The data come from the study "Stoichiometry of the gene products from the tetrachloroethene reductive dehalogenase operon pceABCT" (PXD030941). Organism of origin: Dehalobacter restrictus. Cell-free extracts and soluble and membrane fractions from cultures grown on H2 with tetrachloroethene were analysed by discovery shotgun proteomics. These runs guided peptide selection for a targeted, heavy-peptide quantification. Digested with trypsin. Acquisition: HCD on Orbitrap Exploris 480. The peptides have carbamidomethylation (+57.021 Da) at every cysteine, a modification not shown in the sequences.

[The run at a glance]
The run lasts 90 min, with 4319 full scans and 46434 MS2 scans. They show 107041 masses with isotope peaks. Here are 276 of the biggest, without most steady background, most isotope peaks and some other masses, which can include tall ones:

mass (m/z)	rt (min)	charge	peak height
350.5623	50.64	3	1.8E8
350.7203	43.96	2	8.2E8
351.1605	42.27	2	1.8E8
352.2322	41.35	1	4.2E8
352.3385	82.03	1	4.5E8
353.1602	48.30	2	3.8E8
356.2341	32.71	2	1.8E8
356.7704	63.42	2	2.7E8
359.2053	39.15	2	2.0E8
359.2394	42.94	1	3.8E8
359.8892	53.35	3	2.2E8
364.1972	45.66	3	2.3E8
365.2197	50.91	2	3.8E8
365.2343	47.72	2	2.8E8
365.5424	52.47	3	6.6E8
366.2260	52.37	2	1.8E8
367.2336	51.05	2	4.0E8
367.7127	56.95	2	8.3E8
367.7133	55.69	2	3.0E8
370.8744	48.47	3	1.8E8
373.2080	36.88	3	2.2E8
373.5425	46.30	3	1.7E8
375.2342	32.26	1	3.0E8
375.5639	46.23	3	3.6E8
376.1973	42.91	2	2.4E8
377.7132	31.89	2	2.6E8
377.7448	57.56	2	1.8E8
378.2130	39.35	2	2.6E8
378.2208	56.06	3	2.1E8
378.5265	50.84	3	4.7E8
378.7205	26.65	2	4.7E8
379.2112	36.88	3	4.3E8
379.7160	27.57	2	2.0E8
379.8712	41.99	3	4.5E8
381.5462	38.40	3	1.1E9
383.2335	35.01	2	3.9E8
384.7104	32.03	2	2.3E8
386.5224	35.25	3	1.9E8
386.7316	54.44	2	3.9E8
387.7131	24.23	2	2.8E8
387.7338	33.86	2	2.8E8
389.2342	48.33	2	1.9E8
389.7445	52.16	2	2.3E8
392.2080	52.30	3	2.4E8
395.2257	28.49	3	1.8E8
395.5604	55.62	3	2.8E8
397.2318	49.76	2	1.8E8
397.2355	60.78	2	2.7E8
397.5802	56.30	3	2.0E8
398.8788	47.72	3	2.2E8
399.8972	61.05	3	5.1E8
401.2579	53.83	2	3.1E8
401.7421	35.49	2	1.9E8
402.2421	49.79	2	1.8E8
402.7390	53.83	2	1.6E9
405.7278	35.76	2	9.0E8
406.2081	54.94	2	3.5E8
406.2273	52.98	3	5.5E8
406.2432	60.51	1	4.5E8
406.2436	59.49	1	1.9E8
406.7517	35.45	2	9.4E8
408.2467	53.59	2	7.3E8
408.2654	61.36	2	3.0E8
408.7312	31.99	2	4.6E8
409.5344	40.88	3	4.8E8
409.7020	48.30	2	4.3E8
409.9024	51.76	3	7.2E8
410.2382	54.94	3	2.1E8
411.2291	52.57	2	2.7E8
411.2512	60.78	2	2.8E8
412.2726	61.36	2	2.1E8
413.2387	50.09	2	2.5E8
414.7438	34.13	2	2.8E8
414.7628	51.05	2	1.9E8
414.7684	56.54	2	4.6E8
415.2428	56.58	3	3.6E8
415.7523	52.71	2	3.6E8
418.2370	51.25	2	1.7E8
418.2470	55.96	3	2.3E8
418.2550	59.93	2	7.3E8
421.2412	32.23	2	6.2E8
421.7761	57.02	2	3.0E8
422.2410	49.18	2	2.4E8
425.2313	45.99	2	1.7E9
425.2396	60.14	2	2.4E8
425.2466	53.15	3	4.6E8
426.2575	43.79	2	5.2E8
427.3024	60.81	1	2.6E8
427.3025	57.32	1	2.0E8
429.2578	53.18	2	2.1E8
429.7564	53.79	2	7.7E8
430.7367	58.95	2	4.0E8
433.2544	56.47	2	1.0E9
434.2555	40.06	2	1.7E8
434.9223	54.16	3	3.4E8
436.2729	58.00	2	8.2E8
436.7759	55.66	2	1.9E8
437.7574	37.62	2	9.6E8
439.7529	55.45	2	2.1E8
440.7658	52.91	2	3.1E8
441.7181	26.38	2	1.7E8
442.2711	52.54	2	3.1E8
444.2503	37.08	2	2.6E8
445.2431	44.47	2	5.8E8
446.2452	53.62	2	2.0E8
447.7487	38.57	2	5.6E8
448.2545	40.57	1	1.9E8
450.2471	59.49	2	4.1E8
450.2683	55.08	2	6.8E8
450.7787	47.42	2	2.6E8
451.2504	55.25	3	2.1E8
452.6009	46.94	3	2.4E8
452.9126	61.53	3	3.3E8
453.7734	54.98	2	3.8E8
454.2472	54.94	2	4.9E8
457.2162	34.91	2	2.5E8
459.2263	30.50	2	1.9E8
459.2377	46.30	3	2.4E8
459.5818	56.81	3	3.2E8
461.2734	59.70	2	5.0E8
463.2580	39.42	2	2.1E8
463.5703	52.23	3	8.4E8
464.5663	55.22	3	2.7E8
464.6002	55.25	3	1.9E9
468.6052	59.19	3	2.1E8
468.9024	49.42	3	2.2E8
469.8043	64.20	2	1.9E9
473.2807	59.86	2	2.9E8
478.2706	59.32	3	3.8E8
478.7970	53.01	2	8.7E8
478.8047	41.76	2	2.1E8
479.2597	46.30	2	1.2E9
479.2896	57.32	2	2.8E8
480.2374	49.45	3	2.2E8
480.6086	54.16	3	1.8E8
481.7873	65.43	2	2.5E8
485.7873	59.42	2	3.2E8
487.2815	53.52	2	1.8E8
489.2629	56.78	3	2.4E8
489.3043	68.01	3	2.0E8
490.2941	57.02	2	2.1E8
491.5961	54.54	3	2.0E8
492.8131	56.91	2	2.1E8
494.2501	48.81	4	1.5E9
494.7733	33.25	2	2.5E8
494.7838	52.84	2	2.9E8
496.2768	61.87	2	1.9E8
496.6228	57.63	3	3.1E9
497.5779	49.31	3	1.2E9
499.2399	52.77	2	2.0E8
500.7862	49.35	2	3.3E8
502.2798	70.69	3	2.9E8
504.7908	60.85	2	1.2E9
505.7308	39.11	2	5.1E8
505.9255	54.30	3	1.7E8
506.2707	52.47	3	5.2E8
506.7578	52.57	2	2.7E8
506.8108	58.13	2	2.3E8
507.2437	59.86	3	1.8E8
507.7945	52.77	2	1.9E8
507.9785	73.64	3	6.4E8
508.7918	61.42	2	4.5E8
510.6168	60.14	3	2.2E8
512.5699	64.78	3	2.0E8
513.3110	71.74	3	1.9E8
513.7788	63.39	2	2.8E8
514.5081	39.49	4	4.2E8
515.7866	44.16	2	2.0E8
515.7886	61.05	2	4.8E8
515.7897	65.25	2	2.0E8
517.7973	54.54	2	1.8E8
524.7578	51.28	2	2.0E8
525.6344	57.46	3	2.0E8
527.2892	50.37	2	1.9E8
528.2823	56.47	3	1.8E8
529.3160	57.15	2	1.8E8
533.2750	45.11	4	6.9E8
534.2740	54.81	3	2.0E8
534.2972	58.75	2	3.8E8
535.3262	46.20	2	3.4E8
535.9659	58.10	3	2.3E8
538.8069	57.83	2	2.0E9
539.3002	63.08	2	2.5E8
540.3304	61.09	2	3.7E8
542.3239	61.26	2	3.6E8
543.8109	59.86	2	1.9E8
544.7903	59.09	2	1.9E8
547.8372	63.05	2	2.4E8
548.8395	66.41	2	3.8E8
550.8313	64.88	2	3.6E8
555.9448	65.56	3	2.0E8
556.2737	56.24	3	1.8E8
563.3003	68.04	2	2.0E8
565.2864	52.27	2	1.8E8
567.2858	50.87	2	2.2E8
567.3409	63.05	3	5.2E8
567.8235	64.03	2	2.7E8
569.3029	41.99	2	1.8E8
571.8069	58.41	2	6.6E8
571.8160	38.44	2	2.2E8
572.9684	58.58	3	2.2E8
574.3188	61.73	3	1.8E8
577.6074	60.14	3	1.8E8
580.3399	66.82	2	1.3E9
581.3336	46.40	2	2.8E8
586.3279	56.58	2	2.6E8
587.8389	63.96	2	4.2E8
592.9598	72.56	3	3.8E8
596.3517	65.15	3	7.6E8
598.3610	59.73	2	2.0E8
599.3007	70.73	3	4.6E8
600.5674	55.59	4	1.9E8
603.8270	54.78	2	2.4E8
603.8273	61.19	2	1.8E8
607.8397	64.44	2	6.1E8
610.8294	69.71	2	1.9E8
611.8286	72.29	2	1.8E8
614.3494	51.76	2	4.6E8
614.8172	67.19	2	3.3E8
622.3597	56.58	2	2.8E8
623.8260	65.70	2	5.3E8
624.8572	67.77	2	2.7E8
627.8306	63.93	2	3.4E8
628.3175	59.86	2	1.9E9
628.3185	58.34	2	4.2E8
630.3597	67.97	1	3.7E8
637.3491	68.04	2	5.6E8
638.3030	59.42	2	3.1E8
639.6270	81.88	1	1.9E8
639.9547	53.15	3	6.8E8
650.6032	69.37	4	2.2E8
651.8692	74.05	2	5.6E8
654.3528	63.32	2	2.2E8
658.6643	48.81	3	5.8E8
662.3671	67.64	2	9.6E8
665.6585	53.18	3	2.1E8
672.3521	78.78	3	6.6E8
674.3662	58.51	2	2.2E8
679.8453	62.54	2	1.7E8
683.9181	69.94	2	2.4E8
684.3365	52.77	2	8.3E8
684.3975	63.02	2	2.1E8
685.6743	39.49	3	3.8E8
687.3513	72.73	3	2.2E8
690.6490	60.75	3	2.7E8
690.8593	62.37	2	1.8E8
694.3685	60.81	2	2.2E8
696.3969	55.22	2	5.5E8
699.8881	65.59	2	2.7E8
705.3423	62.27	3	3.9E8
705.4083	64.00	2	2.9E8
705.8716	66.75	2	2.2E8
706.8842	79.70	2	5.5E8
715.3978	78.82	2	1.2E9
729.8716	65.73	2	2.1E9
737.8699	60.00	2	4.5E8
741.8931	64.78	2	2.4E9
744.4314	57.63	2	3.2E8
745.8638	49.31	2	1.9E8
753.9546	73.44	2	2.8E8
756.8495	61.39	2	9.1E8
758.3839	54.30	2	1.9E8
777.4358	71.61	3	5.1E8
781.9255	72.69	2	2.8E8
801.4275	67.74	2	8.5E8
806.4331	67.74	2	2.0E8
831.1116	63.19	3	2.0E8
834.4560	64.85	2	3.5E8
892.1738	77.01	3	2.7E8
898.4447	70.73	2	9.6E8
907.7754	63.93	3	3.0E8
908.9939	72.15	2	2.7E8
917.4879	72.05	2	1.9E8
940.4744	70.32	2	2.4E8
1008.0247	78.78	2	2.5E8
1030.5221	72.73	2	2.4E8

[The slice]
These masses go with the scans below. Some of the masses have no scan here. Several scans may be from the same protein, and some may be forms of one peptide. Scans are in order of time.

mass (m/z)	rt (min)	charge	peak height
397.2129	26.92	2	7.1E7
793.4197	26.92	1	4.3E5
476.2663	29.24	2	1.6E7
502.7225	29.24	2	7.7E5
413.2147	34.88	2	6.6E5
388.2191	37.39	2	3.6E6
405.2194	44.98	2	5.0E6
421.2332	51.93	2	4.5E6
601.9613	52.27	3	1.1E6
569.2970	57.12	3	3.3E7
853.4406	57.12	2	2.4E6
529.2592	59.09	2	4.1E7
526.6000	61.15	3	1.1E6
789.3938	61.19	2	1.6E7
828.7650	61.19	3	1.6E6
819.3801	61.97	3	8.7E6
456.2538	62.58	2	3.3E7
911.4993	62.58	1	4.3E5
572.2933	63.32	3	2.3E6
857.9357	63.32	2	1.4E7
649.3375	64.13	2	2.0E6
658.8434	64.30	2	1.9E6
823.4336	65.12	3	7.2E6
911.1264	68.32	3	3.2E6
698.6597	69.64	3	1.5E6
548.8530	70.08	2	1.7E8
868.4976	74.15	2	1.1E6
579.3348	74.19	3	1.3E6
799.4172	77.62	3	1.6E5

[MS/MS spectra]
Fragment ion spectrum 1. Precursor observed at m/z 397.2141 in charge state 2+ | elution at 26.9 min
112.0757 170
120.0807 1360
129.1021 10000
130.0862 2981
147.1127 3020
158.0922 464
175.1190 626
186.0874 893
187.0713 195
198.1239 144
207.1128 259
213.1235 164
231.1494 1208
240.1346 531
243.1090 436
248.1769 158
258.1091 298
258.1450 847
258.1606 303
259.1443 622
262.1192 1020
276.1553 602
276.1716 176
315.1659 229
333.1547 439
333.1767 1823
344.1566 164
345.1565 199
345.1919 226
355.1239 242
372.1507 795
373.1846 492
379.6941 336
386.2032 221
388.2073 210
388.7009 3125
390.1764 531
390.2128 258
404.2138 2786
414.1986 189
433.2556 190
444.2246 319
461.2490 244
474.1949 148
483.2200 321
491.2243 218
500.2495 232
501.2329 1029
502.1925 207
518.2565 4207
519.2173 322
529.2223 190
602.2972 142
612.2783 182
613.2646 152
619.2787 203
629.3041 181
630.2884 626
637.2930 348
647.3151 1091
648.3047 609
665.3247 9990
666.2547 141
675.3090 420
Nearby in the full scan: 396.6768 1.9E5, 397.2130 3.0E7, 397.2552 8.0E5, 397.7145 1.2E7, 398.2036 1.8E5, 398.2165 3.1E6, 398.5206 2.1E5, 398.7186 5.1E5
Best hit: KFNAGEK
Confidence: near certain
Ion assignments:
y1	147.1127
y2	276.1553
y3	333.1767
y4	404.2138
y5	518.2565
y6	665.3247
b2	276.1716
b3	390.2128
b4	461.2490
b6	647.3151
y1-H2O	129.1021
y1-NH3	130.0862
y2-H2O	258.1450
y3-H2O	315.1659
y4-H2O	386.2032
y5-H2O	500.2495
y5-NH3	501.2329
y6-NH3	648.3047
b2-H2O	258.1606
b2-NH3	259.1443
b3-NH3	373.1846
b4-NH3	444.2246
b6-H2O	629.3041
b6-NH3	630.2884
a2	248.1769
a4	433.2556
precursor-H2O++	388.2073
precursor-NH3++	388.7009
internal NA-CO	158.0922
internal NA	186.0874
internal GE	187.0713
internal NAG	243.1090
internal AGE	258.1091
internal FN	262.1192
internal FNA	333.1547
internal NAGE	372.1507
internal FNAG	390.1764
imm(F)	120.0807

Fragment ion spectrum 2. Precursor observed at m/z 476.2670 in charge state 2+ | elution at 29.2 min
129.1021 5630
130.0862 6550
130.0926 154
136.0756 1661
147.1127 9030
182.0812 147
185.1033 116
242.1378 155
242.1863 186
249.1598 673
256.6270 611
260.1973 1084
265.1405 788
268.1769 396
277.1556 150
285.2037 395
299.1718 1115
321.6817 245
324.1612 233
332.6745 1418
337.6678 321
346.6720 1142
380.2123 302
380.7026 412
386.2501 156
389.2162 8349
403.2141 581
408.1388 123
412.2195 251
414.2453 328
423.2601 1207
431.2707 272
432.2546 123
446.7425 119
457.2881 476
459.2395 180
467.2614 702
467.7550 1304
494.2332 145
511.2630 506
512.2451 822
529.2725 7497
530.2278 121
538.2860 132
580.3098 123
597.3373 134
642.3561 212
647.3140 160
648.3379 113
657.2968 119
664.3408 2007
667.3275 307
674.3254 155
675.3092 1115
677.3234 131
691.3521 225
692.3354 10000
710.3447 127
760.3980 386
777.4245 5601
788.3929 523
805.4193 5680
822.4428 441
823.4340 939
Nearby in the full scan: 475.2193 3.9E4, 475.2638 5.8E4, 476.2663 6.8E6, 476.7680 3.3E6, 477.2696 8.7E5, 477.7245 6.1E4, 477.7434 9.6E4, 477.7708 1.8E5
Best hit: KREDYIK
Confidence: near certain
Source protein: Ribosome maturation factor RimP (rimP, A0A857DHE4)
Ion assignments:
y1	147.1127
y2	260.1973
y3	423.2601
y4	538.2860
y5	667.3275
y6	823.4340
y6++	412.2195
b2	285.2037
b3	414.2453
b4	529.2725
b4++	265.1405
b5	692.3354
b5++	346.6720
b6	805.4193
b6++	403.2141
y1-H2O	129.1021
y1-NH3	130.0862
y2-H2O	242.1863
b2-NH3	268.1769
b4-H2O	511.2630
b4-NH3	512.2451
b4-NH3++	256.6270
b5-H2O	674.3254
b5-NH3	675.3092
b5-H2O++	337.6678
b6-NH3	788.3929
a3	386.2501
a5	664.3408
a6	777.4245
precursor-H2O++	467.2614
precursor-NH3++	467.7550
internal YI-CO	249.1598
internal YI	277.1556
internal EDY	408.1388
imm(Y)	136.0756

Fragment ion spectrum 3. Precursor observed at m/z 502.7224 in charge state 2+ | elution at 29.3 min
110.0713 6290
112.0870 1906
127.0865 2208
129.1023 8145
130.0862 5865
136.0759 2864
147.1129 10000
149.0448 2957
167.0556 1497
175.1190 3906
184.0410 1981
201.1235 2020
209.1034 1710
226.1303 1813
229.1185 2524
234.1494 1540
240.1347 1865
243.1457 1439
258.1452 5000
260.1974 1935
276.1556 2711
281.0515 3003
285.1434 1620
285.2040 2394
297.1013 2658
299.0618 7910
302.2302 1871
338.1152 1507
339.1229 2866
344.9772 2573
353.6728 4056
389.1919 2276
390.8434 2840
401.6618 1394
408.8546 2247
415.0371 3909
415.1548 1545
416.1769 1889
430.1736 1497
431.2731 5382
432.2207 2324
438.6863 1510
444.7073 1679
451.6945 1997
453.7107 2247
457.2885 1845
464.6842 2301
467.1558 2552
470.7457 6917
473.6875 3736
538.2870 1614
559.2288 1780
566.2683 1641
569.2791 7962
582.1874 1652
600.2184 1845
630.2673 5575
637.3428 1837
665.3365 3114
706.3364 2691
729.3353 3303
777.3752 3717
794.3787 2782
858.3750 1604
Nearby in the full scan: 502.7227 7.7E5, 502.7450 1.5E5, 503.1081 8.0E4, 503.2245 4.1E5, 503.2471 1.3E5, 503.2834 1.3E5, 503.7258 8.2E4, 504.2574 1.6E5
Compared with scan 2, the neutral mass is about 52.91 Da heavier. The peaks in common include scan 2's b2, y1, y2 and y4. Moved by the same mass: scan 2's b3 to 467.1558, b4 to 582.1874.
Best hit: KREDYIK plus an iron(III) ion in place of three protons (+52.911 Da), site not determined
Confidence: very likely
Source protein: Ribosome maturation factor RimP (rimP, A0A857DHE4)
Ion assignments:
y1	147.1129
y2	260.1974
y4	538.2870
b2	285.2040
b3	467.1558
b4	582.1874
y1-H2O	129.1023
y1-NH3	130.0862
imm(R-NH3)	112.0870
imm(Y)	136.0759

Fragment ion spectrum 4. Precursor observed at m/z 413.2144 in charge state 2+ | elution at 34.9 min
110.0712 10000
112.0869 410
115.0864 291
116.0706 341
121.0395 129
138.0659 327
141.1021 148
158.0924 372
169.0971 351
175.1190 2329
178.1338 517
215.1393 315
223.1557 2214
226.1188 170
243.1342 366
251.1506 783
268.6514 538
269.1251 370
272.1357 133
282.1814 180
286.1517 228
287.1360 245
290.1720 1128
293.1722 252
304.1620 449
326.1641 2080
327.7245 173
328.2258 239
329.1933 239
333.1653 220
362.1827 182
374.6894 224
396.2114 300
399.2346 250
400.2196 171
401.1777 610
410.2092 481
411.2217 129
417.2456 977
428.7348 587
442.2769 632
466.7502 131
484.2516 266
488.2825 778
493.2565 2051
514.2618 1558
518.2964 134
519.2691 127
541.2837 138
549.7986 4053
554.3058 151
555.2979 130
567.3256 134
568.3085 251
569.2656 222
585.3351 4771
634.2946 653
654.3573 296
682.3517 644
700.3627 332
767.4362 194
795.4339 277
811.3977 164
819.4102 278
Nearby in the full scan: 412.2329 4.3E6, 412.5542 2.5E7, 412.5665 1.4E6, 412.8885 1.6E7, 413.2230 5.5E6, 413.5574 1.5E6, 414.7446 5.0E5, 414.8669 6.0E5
Best hit: no peptide assigned
Some peaks fit a peptide that may have been co-isolated: HIERDPALER (3+, m/z 412.55): y1 175.1190, b2 251.1506, y2 304.1620, y3 417.2456, y4 488.2825, y5 585.3351, y6 700.3627, b7 819.4102

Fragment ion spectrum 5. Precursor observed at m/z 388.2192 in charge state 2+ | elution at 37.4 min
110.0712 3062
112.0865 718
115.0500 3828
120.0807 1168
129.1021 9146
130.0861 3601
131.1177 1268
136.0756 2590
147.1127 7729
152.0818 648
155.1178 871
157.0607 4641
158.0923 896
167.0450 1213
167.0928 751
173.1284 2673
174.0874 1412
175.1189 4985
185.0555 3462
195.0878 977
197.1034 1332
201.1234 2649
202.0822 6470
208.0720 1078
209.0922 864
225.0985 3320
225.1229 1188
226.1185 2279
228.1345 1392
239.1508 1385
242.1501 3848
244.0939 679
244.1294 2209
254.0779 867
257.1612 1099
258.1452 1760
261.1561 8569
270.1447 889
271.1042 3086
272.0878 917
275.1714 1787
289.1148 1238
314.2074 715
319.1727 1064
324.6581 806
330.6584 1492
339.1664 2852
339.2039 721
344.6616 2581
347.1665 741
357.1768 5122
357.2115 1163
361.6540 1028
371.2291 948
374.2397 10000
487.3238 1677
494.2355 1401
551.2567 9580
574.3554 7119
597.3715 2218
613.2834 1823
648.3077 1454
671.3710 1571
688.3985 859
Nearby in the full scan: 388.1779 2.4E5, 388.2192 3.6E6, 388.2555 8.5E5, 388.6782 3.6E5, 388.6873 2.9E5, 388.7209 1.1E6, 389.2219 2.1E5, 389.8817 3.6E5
Best hit: SNSILNK
Confidence: near certain
Source protein: Ribosome maturation factor RimP (rimP, A0A857DHE4)
Ion assignments:
y1	147.1127
y2	261.1561
y3	374.2397
y4	487.3238
y5	574.3554
y6	688.3985
b2	202.0822
b3	289.1148
y1-H2O	129.1021
y1-NH3	130.0861
y2-NH3	244.1294
y3-NH3	357.2115
y6-NH3	671.3710
b2-NH3	185.0555
b3-H2O	271.1042
b3-NH3	272.0878
a2	174.0874
internal SIL	314.2074

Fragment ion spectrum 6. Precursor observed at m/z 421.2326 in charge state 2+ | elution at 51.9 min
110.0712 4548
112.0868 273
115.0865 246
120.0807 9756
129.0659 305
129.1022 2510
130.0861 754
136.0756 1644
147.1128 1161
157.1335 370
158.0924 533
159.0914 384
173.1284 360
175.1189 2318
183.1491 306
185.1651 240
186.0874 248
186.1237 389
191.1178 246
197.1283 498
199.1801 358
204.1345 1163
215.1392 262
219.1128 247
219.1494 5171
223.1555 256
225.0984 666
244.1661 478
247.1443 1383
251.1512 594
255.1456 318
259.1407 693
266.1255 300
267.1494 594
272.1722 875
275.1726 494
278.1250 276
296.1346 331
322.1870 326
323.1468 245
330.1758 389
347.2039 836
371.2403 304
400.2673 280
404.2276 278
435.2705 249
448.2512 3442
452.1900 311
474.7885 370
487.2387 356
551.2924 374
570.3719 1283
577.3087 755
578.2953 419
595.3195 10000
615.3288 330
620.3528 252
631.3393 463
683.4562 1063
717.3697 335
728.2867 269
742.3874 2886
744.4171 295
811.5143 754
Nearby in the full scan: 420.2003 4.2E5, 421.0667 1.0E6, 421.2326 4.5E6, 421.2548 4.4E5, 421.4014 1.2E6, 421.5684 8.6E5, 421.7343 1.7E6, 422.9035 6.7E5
Best hit: VFFTATR
Confidence: near certain
Source protein: Methyltransferase domain-containing protein (GQ588_08730, A0A857DJ16)
Ion assignments:
y1	175.1189
y3	347.2039
y4	448.2512
y5	595.3195
y6	742.3874
b2	247.1443
y1-NH3	158.0924
y2-NH3	259.1407
y3-NH3	330.1758
y5-H2O	577.3087
y5-NH3	578.2953
a2	219.1494
imm(R-NH3)	112.0868
imm(F)	120.0807

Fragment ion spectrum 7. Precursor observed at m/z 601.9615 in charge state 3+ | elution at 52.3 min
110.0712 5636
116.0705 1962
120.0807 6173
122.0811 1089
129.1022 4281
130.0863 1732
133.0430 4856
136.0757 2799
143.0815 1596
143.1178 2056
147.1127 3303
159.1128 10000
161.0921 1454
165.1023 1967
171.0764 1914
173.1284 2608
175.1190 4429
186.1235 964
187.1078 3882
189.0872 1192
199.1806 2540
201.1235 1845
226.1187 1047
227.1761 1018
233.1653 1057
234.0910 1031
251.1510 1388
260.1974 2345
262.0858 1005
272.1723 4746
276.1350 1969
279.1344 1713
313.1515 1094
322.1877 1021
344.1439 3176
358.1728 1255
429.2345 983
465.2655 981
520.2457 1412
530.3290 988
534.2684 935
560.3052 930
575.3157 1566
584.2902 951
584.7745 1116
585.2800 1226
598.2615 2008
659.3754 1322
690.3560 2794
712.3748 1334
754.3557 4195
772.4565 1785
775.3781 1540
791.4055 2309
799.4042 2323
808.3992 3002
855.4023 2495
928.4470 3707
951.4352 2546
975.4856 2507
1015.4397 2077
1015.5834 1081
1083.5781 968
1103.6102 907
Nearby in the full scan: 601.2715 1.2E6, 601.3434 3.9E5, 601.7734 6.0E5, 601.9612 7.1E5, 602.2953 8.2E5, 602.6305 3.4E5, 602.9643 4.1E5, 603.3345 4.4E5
Best hit: STGLRPYLDCLHEDK
Confidence: long shot
Source protein: Methyltransferase domain-containing protein (GQ588_08730, A0A857DJ16), if the peptide is right
Ion assignments:
y1	147.1127
y13++	808.3992
b2	189.0872
y1-H2O	129.1022
y1-NH3	130.0863
y13-H2O++	799.4042
b2-H2O	171.0764
a2	161.0921
imm(H)	110.0712
imm(C(cam))	133.0430
imm(Y)	136.0757

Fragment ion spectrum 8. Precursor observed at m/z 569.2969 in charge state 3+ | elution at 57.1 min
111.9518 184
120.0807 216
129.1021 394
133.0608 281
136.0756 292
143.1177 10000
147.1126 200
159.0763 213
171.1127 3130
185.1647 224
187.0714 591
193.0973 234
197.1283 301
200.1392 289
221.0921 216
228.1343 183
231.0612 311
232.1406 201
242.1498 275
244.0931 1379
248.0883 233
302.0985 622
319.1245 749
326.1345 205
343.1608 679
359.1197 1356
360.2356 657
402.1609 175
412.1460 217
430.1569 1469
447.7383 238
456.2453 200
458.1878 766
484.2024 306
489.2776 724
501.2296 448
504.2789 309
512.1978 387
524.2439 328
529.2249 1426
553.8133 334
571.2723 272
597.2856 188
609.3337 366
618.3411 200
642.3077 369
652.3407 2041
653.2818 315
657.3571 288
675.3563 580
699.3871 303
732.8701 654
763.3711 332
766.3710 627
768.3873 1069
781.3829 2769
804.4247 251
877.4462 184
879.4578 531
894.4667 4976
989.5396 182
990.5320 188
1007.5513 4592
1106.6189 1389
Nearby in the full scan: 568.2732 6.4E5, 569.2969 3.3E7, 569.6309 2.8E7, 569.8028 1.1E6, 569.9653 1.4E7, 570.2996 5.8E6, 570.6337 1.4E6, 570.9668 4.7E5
Best hit: GLADDQVILEYEGRK
Confidence: near certain
Source protein: Ribosome maturation factor RimP (rimP, A0A857DHE4)
Ion assignments:
y1	147.1126
y3	360.2356
y4	489.2776
y5	652.3407
y6	781.3829
y7	894.4667
y7++	447.7383
y8	1007.5513
y8++	504.2789
y9	1106.6189
y9++	553.8133
y11++	675.3563
y12++	732.8701
y13++	768.3873
b2	171.1127
b3	242.1498
y1-H2O	129.1021
y6-H2O	763.3711
y7-NH3	877.4462
y8-H2O	989.5396
y8-NH3	990.5320
y10-NH3++	609.3337
a2	143.1177
internal AD-CO	159.0763
internal AD	187.0714
internal QV-CO	200.1392
internal QV	228.1343
internal DD	231.0612
internal DQ	244.0931
internal ADD	302.0985
internal DQV	343.1608
internal DDQ	359.1197
internal ADDQ	430.1569
internal DQVI	456.2453
internal DDQV	458.1878
imm(Y)	136.0756

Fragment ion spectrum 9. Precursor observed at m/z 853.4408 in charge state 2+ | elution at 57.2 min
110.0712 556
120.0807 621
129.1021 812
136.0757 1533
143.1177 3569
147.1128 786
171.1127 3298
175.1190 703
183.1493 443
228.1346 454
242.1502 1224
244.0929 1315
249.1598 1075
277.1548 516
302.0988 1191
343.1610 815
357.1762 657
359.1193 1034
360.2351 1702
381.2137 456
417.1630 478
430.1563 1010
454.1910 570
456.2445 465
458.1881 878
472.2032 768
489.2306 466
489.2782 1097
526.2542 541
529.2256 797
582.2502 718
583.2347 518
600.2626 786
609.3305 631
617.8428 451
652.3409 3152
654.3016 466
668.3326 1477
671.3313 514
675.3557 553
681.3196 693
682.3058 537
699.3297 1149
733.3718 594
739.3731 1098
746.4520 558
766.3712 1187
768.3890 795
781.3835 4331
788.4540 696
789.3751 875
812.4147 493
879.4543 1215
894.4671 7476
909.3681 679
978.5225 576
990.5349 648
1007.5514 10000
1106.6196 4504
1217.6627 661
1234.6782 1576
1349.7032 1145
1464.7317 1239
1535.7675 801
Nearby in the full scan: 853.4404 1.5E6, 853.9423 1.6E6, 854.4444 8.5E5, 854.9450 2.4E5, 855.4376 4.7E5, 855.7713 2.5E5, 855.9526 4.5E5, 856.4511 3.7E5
The same neutral mass as scan 8, in a different charge state and at about the same time. Shared peaks include that scan's y4, y5, y6, y7, y8, y9, y11++ and y13++.
Best hit: GLADDQVILEYEGRK
Confidence: near certain
Source protein: Ribosome maturation factor RimP (rimP, A0A857DHE4)
Ion assignments:
y1	147.1128
y3	360.2351
y4	489.2782
y5	652.3409
y6	781.3835
y7	894.4671
y8	1007.5514
y9	1106.6196
y10	1234.6782
y10++	617.8428
y11	1349.7032
y11++	675.3557
y12	1464.7317
y13	1535.7675
y13++	768.3890
b2	171.1127
b3	242.1502
b4	357.1762
b5	472.2032
b6	600.2626
b7	699.3297
b8	812.4147
y1-H2O	129.1021
y10-NH3	1217.6627
y10-NH3++	609.3305
b5-H2O	454.1910
b6-H2O	582.2502
b6-NH3	583.2347
b7-H2O	681.3196
b7-NH3	682.3058
a2	143.1177
a7	671.3313
internal QV	228.1346
internal DQ	244.0929
internal ADD	302.0988
internal DQV	343.1610
internal DDQ	359.1193
internal ADDQ	430.1563
internal DQVI	456.2445
internal DDQV	458.1881
imm(Y)	136.0757

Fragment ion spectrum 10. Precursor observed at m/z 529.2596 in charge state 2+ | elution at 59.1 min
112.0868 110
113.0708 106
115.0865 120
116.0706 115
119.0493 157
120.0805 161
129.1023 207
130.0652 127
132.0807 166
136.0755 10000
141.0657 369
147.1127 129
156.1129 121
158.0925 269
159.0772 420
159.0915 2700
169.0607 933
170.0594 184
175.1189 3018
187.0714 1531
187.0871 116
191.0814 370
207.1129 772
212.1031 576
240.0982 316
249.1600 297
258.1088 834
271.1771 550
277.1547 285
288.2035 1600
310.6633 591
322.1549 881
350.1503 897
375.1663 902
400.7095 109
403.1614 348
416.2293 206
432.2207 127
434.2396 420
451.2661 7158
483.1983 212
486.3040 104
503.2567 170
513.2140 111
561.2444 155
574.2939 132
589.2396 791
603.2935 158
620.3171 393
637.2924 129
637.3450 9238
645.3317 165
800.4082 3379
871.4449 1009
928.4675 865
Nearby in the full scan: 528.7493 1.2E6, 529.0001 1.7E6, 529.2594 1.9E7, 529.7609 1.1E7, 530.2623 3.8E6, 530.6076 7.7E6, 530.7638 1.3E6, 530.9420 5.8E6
Best hit: EGAYWYLR
Confidence: near certain
Source protein: Ribosome maturation factor RimP (rimP, A0A857DHE4)
Ion assignments:
y1	175.1189
y2	288.2035
y3	451.2661
y4	637.3450
y5	800.4082
y5++	400.7095
y6	871.4449
y7	928.4675
b2	187.0714
b3	258.1088
y1-NH3	158.0925
y2-NH3	271.1771
y3-NH3	434.2396
y4-NH3	620.3171
y4-NH3++	310.6633
b2-H2O	169.0607
b3-H2O	240.0982
b4-H2O	403.1614
b5-H2O	589.2396
a2	159.0772
internal YL-CO	249.1600
internal YL	277.1547
internal YW-CO	322.1549
internal YW	350.1503
internal YWY	513.2140
imm(R-NH3)	112.0868
imm(Y)	136.0755
imm(W)	159.0915

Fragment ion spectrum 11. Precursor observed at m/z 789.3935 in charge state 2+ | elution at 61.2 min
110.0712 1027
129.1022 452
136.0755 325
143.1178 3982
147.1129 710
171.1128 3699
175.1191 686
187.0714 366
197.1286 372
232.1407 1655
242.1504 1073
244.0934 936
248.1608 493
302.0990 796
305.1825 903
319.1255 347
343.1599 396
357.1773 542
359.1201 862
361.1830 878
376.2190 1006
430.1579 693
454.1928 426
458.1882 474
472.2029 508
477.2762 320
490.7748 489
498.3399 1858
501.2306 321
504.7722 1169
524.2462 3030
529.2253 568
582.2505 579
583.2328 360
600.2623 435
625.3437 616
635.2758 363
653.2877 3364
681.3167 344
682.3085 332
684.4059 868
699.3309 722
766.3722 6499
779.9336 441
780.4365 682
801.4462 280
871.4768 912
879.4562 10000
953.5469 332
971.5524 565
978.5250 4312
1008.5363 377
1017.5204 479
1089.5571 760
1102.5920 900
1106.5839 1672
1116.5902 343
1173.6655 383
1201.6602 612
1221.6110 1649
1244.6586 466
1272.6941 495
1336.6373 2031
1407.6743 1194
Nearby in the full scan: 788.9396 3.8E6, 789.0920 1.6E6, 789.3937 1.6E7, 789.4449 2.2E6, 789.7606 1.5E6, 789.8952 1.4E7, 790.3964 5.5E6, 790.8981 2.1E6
Relative to scan 9, the neutral mass is about 128.09 Da lighter. Recurring here: scan 9's b2, b3, b4, b5, b6 and b7. Moved by the same mass: scan 9's y3 to 232.1407 (y2 here), y4 to 361.1830 (y3 here), y5 to 524.2462 (y4 here), y6 to 653.2877 (y5 here), y7 to 766.3722 (y6 here).
Best hit: GLADDQVILEYEGR
Confidence: near certain
Source protein: Ribosome maturation factor RimP (rimP, A0A857DHE4)
Ion assignments:
y1	175.1191
y2	232.1407
y3	361.1830
y4	524.2462
y5	653.2877
y6	766.3722
y7	879.4562
y8	978.5250
y9	1106.5839
y10	1221.6110
y11	1336.6373
y12	1407.6743
b2	171.1128
b3	242.1504
b4	357.1773
b5	472.2029
b6	600.2623
b7	699.3309
y5-H2O	635.2758
y9-NH3	1089.5571
b5-H2O	454.1928
b6-H2O	582.2505
b6-NH3	583.2328
b7-H2O	681.3167
b7-NH3	682.3085
a2	143.1178
internal AD	187.0714
internal DQ	244.0934
internal ADD	302.0990
internal DQV	343.1599
internal DDQ	359.1201
internal ADDQ	430.1579
internal DDQV	458.1882
imm(Y)	136.0755
Further peaks fit a co-eluting peptide: RVVTLDLSSMVAGTK (2+, m/z 788.94): y1 147.1129, y2 248.1608, y3 305.1825, y4 376.2190, b6 684.4059, b9 971.5524, b10 1102.5920, b11 1201.6602, b12 1272.6941

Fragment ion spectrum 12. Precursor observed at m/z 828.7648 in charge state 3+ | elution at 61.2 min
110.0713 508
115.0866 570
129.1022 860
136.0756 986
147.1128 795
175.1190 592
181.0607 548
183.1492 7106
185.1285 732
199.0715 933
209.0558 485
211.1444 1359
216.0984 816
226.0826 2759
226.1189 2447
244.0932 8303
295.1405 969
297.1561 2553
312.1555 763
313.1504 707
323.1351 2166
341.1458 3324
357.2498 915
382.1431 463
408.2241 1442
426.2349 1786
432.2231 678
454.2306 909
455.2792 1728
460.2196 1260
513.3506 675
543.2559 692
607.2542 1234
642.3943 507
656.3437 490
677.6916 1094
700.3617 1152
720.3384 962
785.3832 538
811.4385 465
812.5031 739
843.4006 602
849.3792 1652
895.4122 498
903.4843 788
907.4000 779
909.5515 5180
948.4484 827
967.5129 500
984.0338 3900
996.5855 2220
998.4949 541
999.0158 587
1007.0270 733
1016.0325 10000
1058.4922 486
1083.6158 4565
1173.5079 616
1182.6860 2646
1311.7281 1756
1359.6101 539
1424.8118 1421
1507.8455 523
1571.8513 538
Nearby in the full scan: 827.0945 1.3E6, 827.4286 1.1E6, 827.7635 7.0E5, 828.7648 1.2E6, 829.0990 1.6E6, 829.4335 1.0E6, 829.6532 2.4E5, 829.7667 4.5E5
Best hit: ENPIPQAYM(ox)LEVSSPGIERPLK
Confidence: near certain
Source protein: Ribosome maturation factor RimP (rimP, A0A857DHE4)
Ion assignments:
y1	147.1128
y3	357.2498
y4	513.3506
y5	642.3943
y7	812.5031
y8	909.5515
y8++	455.2792
y9	996.5855
y10	1083.6158
y11	1182.6860
y12	1311.7281
y13	1424.8118
y14	1571.8513
y16++	903.4843
y17++	967.5129
y18++	1016.0325
b2	244.0932
b3	341.1458
b4	454.2306
y1-H2O	129.1022
y14-CH4SO	1507.8455
y18-CH4SO++	984.0338
y18-H2O++	1007.0270
b2-H2O	226.0826
b3-H2O	323.1351
a2	216.0984
a3	313.1504
a4	426.2349
internal PI-CO	183.1492
internal PI	211.1444
internal PQ	226.1189
internal PQA	297.1561
internal AYM(ox)	382.1431
internal PQAY	460.2196
internal PQAYM(ox)	607.2542
internal PQAYM(ox)L	720.3384
imm(Y)	136.0756

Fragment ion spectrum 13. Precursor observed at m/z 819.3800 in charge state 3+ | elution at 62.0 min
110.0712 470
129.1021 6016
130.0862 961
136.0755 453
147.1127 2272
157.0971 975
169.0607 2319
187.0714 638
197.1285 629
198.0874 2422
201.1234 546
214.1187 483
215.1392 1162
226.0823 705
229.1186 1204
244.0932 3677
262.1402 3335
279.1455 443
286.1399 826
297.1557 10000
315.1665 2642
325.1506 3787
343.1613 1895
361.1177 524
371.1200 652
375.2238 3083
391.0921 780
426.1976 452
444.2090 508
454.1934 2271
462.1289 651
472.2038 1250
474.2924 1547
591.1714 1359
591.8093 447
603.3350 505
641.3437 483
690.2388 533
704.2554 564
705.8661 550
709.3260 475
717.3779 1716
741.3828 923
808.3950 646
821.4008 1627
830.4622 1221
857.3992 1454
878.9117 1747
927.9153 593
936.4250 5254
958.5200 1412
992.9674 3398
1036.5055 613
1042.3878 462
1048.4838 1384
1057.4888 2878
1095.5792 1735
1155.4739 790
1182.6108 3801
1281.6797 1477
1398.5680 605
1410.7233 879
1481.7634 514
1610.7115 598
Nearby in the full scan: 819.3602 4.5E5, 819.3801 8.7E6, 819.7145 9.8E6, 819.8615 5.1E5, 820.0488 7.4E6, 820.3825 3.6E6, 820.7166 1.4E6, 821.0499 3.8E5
Best hit: EGGVEIDDCAEVSHQINEVLDK
Confidence: near certain
Source protein: Ribosome maturation factor RimP (rimP, A0A857DHE4)
Ion assignments:
y1	147.1127
y2	262.1402
y3	375.2238
y4	474.2924
y5	603.3350
y6	717.3779
y7	830.4622
y8	958.5200
y9	1095.5792
y10	1182.6108
y10++	591.8093
y11	1281.6797
y11++	641.3437
y12	1410.7233
y12++	705.8661
y13	1481.7634
y13++	741.3828
y14++	821.4008
y15++	878.9117
y16++	936.4250
y17++	992.9674
y18++	1057.4888
b2	187.0714
b3	244.0932
b4	343.1613
b5	472.2038
y1-H2O	129.1021
y1-NH3	130.0862
y16-NH3++	927.9153
y18-H2O++	1048.4838
b2-H2O	169.0607
b3-H2O	226.0823
b4-H2O	325.1506
b5-H2O	454.1934
a4	315.1665
a5	444.2090
internal GV	157.0971
internal VE-CO	201.1234
internal GGV	214.1187
internal VE	229.1186
internal GVE	286.1399
internal CAE	361.1177
internal DDC	391.0921
internal DDCA	462.1289
imm(H)	110.0712

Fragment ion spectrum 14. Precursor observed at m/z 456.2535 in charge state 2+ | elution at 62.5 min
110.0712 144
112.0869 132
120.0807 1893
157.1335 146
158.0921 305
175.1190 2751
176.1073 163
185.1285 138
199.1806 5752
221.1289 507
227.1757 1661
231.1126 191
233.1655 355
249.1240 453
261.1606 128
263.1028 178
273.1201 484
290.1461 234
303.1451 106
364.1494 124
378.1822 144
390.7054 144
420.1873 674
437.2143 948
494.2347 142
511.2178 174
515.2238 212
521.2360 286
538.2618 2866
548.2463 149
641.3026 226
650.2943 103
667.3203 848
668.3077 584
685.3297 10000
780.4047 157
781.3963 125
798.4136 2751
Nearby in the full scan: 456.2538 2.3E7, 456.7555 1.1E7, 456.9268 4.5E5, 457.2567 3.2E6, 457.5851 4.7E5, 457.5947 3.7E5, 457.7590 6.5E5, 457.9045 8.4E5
Best hit: ILFTFDR
Confidence: near certain
Source protein: Methyltransferase domain-containing protein (GQ588_08730, A0A857DJ16)
Ion assignments:
y1	175.1190
y2	290.1461
y3	437.2143
y4	538.2618
y5	685.3297
y6	798.4136
b2	227.1757
y1-NH3	158.0921
y2-NH3	273.1201
y3-NH3	420.1873
y4-NH3	521.2360
y5-H2O	667.3203
y5-NH3	668.3077
y6-H2O	780.4047
y6-H2O++	390.7054
a2	199.1806
internal FT-CO	221.1289
internal FT-H2O	231.1126
internal LF-CO	233.1655
internal FT	249.1240
internal LF	261.1606
internal FD	263.1028
internal TFD	364.1494
internal FTFD	511.2178
imm(R-NH3)	112.0869
imm(F)	120.0807

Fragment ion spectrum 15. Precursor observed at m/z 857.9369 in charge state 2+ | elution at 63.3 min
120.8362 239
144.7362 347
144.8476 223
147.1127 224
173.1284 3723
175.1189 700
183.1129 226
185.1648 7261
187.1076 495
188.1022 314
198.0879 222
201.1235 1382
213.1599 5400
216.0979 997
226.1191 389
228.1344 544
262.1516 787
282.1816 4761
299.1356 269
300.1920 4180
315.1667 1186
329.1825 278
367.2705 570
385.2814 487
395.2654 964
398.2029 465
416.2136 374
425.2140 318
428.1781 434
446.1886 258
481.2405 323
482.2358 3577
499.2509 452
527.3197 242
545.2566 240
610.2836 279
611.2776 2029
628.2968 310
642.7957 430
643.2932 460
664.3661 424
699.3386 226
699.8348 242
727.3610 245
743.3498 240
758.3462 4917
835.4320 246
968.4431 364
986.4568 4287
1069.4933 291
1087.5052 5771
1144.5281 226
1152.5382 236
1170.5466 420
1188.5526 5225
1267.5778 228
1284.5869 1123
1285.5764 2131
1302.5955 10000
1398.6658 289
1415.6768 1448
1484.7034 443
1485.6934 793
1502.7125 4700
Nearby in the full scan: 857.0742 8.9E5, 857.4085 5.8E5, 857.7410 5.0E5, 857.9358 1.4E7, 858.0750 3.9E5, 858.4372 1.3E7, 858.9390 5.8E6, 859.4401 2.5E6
Best hit: LVSINTTEVFEGYSR
Confidence: near certain
Source protein: Ribosome maturation factor RimP (rimP, A0A857DHE4)
Ion assignments:
y1	175.1189
y2	262.1516
y3	425.2140
y4	482.2358
y5	611.2776
y6	758.3462
y8	986.4568
y9	1087.5052
y10	1188.5526
y11	1302.5955
y12	1415.6768
y13	1502.7125
b2	213.1599
b3	300.1920
b5	527.3197
y8-H2O	968.4431
y9-H2O	1069.4933
y10-H2O	1170.5466
y11-H2O	1284.5869
y11-NH3	1285.5764
y11-H2O++	642.7957
y11-NH3++	643.2932
y12-NH3	1398.6658
y12-H2O++	699.3386
y12-NH3++	699.8348
y13-H2O	1484.7034
y13-NH3	1485.6934
y13-NH3++	743.3498
b3-H2O	282.1816
b4-H2O	395.2654
a2	185.1648
internal SI-CO	173.1284
internal SI-H2O	183.1129
internal VS	187.1076
internal NT-CO	188.1022
internal NT-H2O	198.0879
internal SI	201.1235
internal NT	216.0979
internal IN	228.1344
internal SIN	315.1667
internal INT	329.1825
internal SINT	416.2136
internal NTTE	446.1886

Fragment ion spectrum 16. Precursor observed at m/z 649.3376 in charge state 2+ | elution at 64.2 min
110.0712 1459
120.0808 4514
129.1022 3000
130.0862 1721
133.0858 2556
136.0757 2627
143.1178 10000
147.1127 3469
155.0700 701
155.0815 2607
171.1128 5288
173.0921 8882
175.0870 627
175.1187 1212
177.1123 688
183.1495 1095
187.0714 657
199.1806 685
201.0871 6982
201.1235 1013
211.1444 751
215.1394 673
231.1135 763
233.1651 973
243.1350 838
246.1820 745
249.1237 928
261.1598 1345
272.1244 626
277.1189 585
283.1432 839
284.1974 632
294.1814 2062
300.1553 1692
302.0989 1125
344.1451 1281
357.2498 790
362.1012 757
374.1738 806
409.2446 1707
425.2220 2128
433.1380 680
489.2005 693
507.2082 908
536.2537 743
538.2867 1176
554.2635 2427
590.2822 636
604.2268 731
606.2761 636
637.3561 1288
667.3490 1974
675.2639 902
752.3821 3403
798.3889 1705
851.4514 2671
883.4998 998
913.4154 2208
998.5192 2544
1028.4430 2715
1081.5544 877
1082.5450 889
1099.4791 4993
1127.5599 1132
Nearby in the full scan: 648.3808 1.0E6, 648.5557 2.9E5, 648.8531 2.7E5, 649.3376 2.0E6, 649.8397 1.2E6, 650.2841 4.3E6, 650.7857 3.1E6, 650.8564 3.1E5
Best hit: GLEFVDVEYVK
Confidence: near certain
Source protein: Ribosome maturation factor RimP (rimP, A0A857DHE4)
Ion assignments:
y1	147.1127
y2	246.1820
y3	409.2446
y4	538.2867
y5	637.3561
y6	752.3821
y7	851.4514
y8	998.5192
y9	1127.5599
b2	171.1128
b3	300.1553
y1-H2O	129.1022
y1-NH3	130.0862
a2	143.1178
internal DVE	344.1451
internal DVEY	507.2082
imm(F)	120.0808
imm(Y)	136.0757

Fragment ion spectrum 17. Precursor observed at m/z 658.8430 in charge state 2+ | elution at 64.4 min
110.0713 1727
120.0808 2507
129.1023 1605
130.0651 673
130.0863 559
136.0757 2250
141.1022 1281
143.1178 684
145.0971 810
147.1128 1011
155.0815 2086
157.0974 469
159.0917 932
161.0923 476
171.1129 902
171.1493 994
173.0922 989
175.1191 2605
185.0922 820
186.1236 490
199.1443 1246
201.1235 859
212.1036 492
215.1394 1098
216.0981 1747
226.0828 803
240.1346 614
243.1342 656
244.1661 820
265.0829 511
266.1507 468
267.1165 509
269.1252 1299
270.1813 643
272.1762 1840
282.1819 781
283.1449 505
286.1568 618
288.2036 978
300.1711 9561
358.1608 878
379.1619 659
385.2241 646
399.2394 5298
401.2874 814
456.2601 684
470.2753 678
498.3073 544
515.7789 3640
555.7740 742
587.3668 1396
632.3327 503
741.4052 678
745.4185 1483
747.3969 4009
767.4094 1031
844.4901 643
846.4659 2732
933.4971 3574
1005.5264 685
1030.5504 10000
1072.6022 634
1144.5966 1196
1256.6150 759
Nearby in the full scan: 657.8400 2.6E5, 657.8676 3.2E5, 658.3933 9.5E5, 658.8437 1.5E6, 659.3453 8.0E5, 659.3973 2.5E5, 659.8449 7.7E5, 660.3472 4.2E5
Best hit: ATNPSVCWLLR
Confidence: near certain
Source protein: Methyltransferase domain-containing protein (GQ588_08730, A0A857DJ16)
Ion assignments:
y1	175.1191
y2	288.2036
y3	401.2874
y4	587.3668
y5	747.3969
y6	846.4659
y7	933.4971
y8	1030.5504
y8++	515.7789
y9	1144.5966
b2	173.0922
b2-H2O	155.0815
b3-H2O	269.1252
a2	145.0971
imm(W)	159.0917
Further peaks fit a co-eluting peptide: IEDLVLEQLSR (2+, m/z 657.87): b2 243.1342, b3 358.1608, y5 632.3327, y6 745.4185, y7 844.4901, y9 1072.6022

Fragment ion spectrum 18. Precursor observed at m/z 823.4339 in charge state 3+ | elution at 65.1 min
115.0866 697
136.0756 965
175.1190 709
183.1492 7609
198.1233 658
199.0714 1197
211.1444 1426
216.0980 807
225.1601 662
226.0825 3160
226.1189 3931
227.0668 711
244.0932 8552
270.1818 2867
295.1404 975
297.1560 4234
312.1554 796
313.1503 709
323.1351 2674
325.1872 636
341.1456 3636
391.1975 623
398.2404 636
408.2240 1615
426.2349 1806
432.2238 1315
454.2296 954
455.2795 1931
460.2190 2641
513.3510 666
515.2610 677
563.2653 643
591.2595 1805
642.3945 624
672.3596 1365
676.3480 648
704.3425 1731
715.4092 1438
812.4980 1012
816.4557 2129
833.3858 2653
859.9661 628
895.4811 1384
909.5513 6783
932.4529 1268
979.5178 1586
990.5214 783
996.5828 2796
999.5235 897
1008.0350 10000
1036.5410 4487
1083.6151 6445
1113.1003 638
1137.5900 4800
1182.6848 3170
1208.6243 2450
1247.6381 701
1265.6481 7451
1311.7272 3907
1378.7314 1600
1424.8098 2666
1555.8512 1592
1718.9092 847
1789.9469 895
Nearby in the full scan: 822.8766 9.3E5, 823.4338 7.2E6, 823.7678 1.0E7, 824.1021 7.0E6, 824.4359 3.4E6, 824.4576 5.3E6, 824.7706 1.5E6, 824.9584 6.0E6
Relative to scan 12, the neutral mass is about 15.99 Da lighter. The peaks in common include that scan's y7, y8, y8++, y9, y10, y11, y12 and y13. Moved by the same mass, divided by the ion's charge: that scan's y14 to 1555.8512, y16++ to 895.4811, y18++ to 1008.0350.
Best hit: ENPIPQAYMLEVSSPGIERPLK
Confidence: near certain
Source protein: Ribosome maturation factor RimP (rimP, A0A857DHE4)
Ion assignments:
y4	513.3510
y5	642.3945
y7	812.4980
y8	909.5513
y8++	455.2795
y9	996.5828
y10	1083.6151
y11	1182.6848
y12	1311.7272
y13	1424.8098
y14	1555.8512
y15	1718.9092
y15++	859.9661
y16	1789.9469
y16++	895.4811
y18++	1008.0350
y20++	1113.1003
b2	244.0932
b3	341.1456
b4	454.2296
y7-NH3++	398.2404
y18-NH3++	999.5235
b2-H2O	226.0825
b2-NH3	227.0668
b3-H2O	323.1351
a2	216.0980
a3	313.1503
a4	426.2349
internal PI-CO	183.1492
internal PQ-CO	198.1233
internal PI	211.1444
internal PQ	226.1189
internal PQA	297.1560
internal NPI	325.1872
internal PQAY	460.2190
internal PQAYM	591.2595
internal PQAYML	704.3425
imm(Y)	136.0756

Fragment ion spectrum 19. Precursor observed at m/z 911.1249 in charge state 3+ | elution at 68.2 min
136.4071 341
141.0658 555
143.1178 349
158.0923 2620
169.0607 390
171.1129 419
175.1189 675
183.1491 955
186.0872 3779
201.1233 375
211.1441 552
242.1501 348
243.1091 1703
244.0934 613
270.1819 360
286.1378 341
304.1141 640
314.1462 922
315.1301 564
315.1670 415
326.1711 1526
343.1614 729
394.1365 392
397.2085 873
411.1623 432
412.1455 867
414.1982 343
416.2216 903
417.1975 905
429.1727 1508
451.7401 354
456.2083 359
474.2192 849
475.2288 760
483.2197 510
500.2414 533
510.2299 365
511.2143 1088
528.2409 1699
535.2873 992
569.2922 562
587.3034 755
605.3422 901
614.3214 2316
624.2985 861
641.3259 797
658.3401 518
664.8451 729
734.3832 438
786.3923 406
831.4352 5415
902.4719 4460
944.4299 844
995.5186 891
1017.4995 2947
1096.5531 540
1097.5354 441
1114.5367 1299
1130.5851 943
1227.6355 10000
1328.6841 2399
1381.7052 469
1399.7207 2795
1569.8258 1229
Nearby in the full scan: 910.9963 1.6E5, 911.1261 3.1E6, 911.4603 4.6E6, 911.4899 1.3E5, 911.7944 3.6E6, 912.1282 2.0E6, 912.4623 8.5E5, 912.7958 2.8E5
Best hit: unidentified

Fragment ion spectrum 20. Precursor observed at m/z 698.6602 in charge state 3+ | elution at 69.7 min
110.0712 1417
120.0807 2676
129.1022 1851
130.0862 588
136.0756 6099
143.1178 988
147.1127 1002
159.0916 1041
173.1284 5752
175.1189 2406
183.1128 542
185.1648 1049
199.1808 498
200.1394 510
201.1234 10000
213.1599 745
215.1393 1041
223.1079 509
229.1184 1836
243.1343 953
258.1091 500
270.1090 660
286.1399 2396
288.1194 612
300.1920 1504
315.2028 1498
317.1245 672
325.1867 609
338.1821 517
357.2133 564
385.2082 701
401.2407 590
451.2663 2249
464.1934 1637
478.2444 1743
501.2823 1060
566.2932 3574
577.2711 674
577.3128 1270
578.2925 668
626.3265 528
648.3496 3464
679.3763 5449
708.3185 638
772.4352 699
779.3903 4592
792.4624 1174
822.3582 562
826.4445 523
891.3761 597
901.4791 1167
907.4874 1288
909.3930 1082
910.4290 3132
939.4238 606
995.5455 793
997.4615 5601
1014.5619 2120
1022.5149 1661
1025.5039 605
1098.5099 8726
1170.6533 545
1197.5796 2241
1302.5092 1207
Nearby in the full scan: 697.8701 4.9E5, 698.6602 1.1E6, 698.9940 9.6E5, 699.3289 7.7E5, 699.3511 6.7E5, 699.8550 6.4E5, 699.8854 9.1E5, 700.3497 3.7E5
Best hit: YYHLMNSYDDILDLYR
Confidence: near certain
Source protein: Methyltransferase domain-containing protein (GQ588_08730, A0A857DJ16)
Ion assignments:
y1	175.1189
y2	338.1821
y3	451.2663
y4	566.2932
y5	679.3763
y6	792.4624
y7	907.4874
y8	1022.5149
b3	464.1934
b4	577.2711
b5	708.3185
b6	822.3582
b7	909.3930
b10	1302.5092
b7-H2O	891.3761
imm(H)	110.0712
imm(Y)	136.0756

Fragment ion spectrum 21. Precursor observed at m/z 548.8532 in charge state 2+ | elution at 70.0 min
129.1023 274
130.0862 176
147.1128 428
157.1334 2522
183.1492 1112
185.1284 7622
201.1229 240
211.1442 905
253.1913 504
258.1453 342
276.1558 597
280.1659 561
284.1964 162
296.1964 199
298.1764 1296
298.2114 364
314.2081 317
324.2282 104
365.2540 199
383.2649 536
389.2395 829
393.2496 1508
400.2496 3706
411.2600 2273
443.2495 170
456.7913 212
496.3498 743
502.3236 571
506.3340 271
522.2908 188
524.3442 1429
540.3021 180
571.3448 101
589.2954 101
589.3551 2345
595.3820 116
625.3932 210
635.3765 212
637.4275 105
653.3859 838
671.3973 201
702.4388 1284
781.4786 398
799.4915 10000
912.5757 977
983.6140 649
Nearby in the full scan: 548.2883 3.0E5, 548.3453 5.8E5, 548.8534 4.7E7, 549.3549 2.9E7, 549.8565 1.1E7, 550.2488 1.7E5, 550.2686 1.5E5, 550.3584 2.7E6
Best hit: IAIPLSLIEK
Confidence: near certain
Source protein: Ribosome maturation factor RimP (rimP, A0A857DHE4)
Ion assignments:
y1	147.1128
y2	276.1558
y3	389.2395
y4	502.3236
y5	589.3551
y6	702.4388
y7	799.4915
y7++	400.2496
y8	912.5757
y8++	456.7913
y9	983.6140
b2	185.1284
b3	298.2114
b6	595.3820
y1-H2O	129.1023
y1-NH3	130.0862
y2-H2O	258.1453
y5-H2O	571.3448
y7-H2O	781.4786
a2	157.1334
internal IP-CO	183.1492
internal LS	201.1229
internal IP	211.1442
internal PLS-H2O	280.1659
internal LSL-H2O	296.1964
internal PLS	298.1764
internal LSL	314.2081
internal IPL	324.2282
internal IPLS	411.2600
internal SLIE	443.2495
internal PLSLI	524.3442
internal PLSLIE	653.3859

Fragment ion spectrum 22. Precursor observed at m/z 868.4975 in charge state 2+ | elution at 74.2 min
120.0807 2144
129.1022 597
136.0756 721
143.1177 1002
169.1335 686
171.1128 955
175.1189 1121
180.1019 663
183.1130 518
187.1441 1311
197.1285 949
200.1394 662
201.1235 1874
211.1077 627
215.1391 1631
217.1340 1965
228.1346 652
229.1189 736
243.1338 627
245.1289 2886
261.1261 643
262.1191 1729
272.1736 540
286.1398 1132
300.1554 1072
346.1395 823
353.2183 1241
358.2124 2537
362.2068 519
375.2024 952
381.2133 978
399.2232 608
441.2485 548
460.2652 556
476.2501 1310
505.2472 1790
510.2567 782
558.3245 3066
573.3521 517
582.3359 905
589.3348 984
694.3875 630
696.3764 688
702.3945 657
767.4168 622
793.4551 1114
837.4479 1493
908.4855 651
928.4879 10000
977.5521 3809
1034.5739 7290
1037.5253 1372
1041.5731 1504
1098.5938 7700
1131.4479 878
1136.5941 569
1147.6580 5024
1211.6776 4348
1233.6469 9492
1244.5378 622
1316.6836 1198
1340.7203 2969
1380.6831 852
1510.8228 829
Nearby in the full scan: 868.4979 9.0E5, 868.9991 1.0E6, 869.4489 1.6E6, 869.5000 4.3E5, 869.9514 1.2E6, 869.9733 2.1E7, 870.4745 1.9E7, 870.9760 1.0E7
Best hit: TIFNILGPLANPAAAPR
Confidence: near certain
Source protein: Anthranilate phosphoribosyltransferase (trpD, A0A857DIA1)
Ion assignments:
y1	175.1189
y2	272.1736
y6	582.3359
y7	696.3764
y8	767.4168
y10	977.5521
y11	1034.5739
y12	1147.6580
b2	215.1391
b3	362.2068
b4	476.2501
b5	589.3348
b2-H2O	197.1285
a2	187.1441
internal IFN	375.2024
imm(F)	120.0807

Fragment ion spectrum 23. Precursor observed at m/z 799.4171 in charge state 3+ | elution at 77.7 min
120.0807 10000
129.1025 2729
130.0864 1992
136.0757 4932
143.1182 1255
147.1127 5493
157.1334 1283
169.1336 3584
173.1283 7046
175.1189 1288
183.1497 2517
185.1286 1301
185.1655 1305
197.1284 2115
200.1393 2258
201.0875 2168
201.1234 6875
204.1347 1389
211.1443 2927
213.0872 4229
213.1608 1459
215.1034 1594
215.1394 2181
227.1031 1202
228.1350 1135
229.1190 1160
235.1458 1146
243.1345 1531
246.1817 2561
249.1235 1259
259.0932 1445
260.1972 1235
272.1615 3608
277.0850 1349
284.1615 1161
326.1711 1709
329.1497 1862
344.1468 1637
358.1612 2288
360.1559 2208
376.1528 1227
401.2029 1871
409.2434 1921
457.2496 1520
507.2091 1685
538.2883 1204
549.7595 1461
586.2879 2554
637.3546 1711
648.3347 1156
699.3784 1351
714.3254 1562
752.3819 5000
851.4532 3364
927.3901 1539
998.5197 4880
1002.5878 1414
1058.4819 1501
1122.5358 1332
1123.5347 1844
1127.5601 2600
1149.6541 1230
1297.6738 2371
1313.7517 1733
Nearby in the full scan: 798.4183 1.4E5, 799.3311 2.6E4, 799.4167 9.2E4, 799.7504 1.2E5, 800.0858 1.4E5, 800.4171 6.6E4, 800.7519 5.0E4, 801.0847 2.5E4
Relative to scan 16, this peptide measures about 1098.57 Da heavier. The peaks in common include that scan's y2, y3, y4, y5, y6, y7, y8 and y9.
Best hit: SLAEPLVM(ox)ELGLEFVDVEYVK
Confidence: near certain
Source protein: Ribosome maturation factor RimP (rimP, A0A857DHE4)
Ion assignments:
y1	147.1127
y2	246.1817
y3	409.2434
y4	538.2883
y5	637.3546
y6	752.3819
y7	851.4532
y8	998.5197
y9	1127.5601
y11	1297.6738
b2	201.1234
b3	272.1615
b4	401.2029
y1-H2O	129.1025
y1-NH3	130.0864
a2	173.1283
internal LA-CO	157.1334
internal PL-CO	183.1497
internal LA	185.1286
internal LV-CO	185.1655
internal AE	201.0875
internal PL	211.1443
internal LV	213.1608
internal VD	215.1034
internal EL-CO	215.1394
internal EP	227.1031
internal VE	229.1190
internal EL	243.1345
internal M(ox)E	277.0850
internal DVE	344.1468
internal VM(ox)E	376.1528
internal PLVM(ox)	457.2496
internal DVEY	507.2091
internal PLVM(ox)E	586.2879
internal PLVM(ox)EL	699.3784
imm(F)	120.0807
imm(Y)	136.0757

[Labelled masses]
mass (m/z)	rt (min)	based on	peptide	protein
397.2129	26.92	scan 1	KFNAGEK	-
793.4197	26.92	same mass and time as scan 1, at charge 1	KFNAGEK	-
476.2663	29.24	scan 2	KREDYIK	rimP
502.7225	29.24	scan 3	KREDYIK, carrying an iron(III) ion in place of three protons (+52.911 Da) at an undetermined site	rimP
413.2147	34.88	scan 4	unknown	-
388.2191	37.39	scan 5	SNSILNK	rimP
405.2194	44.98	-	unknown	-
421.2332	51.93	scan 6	VFFTATR	Methyltransferase domain-containing protein (A0A857DJ16)
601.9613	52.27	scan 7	STGLRPYLDCLHEDK (only a guess)	Methyltransferase domain-containing protein (A0A857DJ16), if the peptide is right
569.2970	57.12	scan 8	GLADDQVILEYEGRK	rimP
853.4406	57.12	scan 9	GLADDQVILEYEGRK	rimP
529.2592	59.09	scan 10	EGAYWYLR	rimP
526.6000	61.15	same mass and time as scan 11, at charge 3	GLADDQVILEYEGR	rimP
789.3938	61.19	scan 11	GLADDQVILEYEGR	rimP
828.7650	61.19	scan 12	ENPIPQAYM(ox)LEVSSPGIERPLK	rimP
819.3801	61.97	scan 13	EGGVEIDDCAEVSHQINEVLDK	rimP
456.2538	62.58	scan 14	ILFTFDR	Methyltransferase domain-containing protein (A0A857DJ16)
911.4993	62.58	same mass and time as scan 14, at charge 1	ILFTFDR	Methyltransferase domain-containing protein (A0A857DJ16)
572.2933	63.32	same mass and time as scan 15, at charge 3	LVSINTTEVFEGYSR	rimP
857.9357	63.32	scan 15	LVSINTTEVFEGYSR	rimP
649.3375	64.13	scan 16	GLEFVDVEYVK	rimP
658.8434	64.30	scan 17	ATNPSVCWLLR	Methyltransferase domain-containing protein (A0A857DJ16)
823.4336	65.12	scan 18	ENPIPQAYMLEVSSPGIERPLK	rimP
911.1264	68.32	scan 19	unknown	-
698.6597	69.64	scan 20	YYHLMNSYDDILDLYR	Methyltransferase domain-containing protein (A0A857DJ16)
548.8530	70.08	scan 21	IAIPLSLIEK	rimP
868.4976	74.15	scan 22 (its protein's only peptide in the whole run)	TIFNILGPLANPAAAPR	trpD (rests on one peptide)
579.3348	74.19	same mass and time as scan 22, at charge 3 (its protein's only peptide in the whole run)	TIFNILGPLANPAAAPR	trpD (rests on one peptide)
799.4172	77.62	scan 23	SLAEPLVM(ox)ELGLEFVDVEYVK	rimP

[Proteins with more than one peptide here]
- Scans 2, 3, 5, 8, 9, 10, 11, 12, 13, 15, 16, 18, 21 and 23: 11 peptides of Ribosome maturation factor RimP (rimP, A0A857DHE4). These scans cover residues 2-8, 11-39, 45-95, 100-114 and 121-145 of its 152 residues.
- Scans 6, 14, 17 and 20: 4 peptides of Methyltransferase domain-containing protein (GQ588_08730, A0A857DJ16). These scans cover residues 73-83, 189-204 and 244-257 of its 257 residues. Scan 7 may belong here too.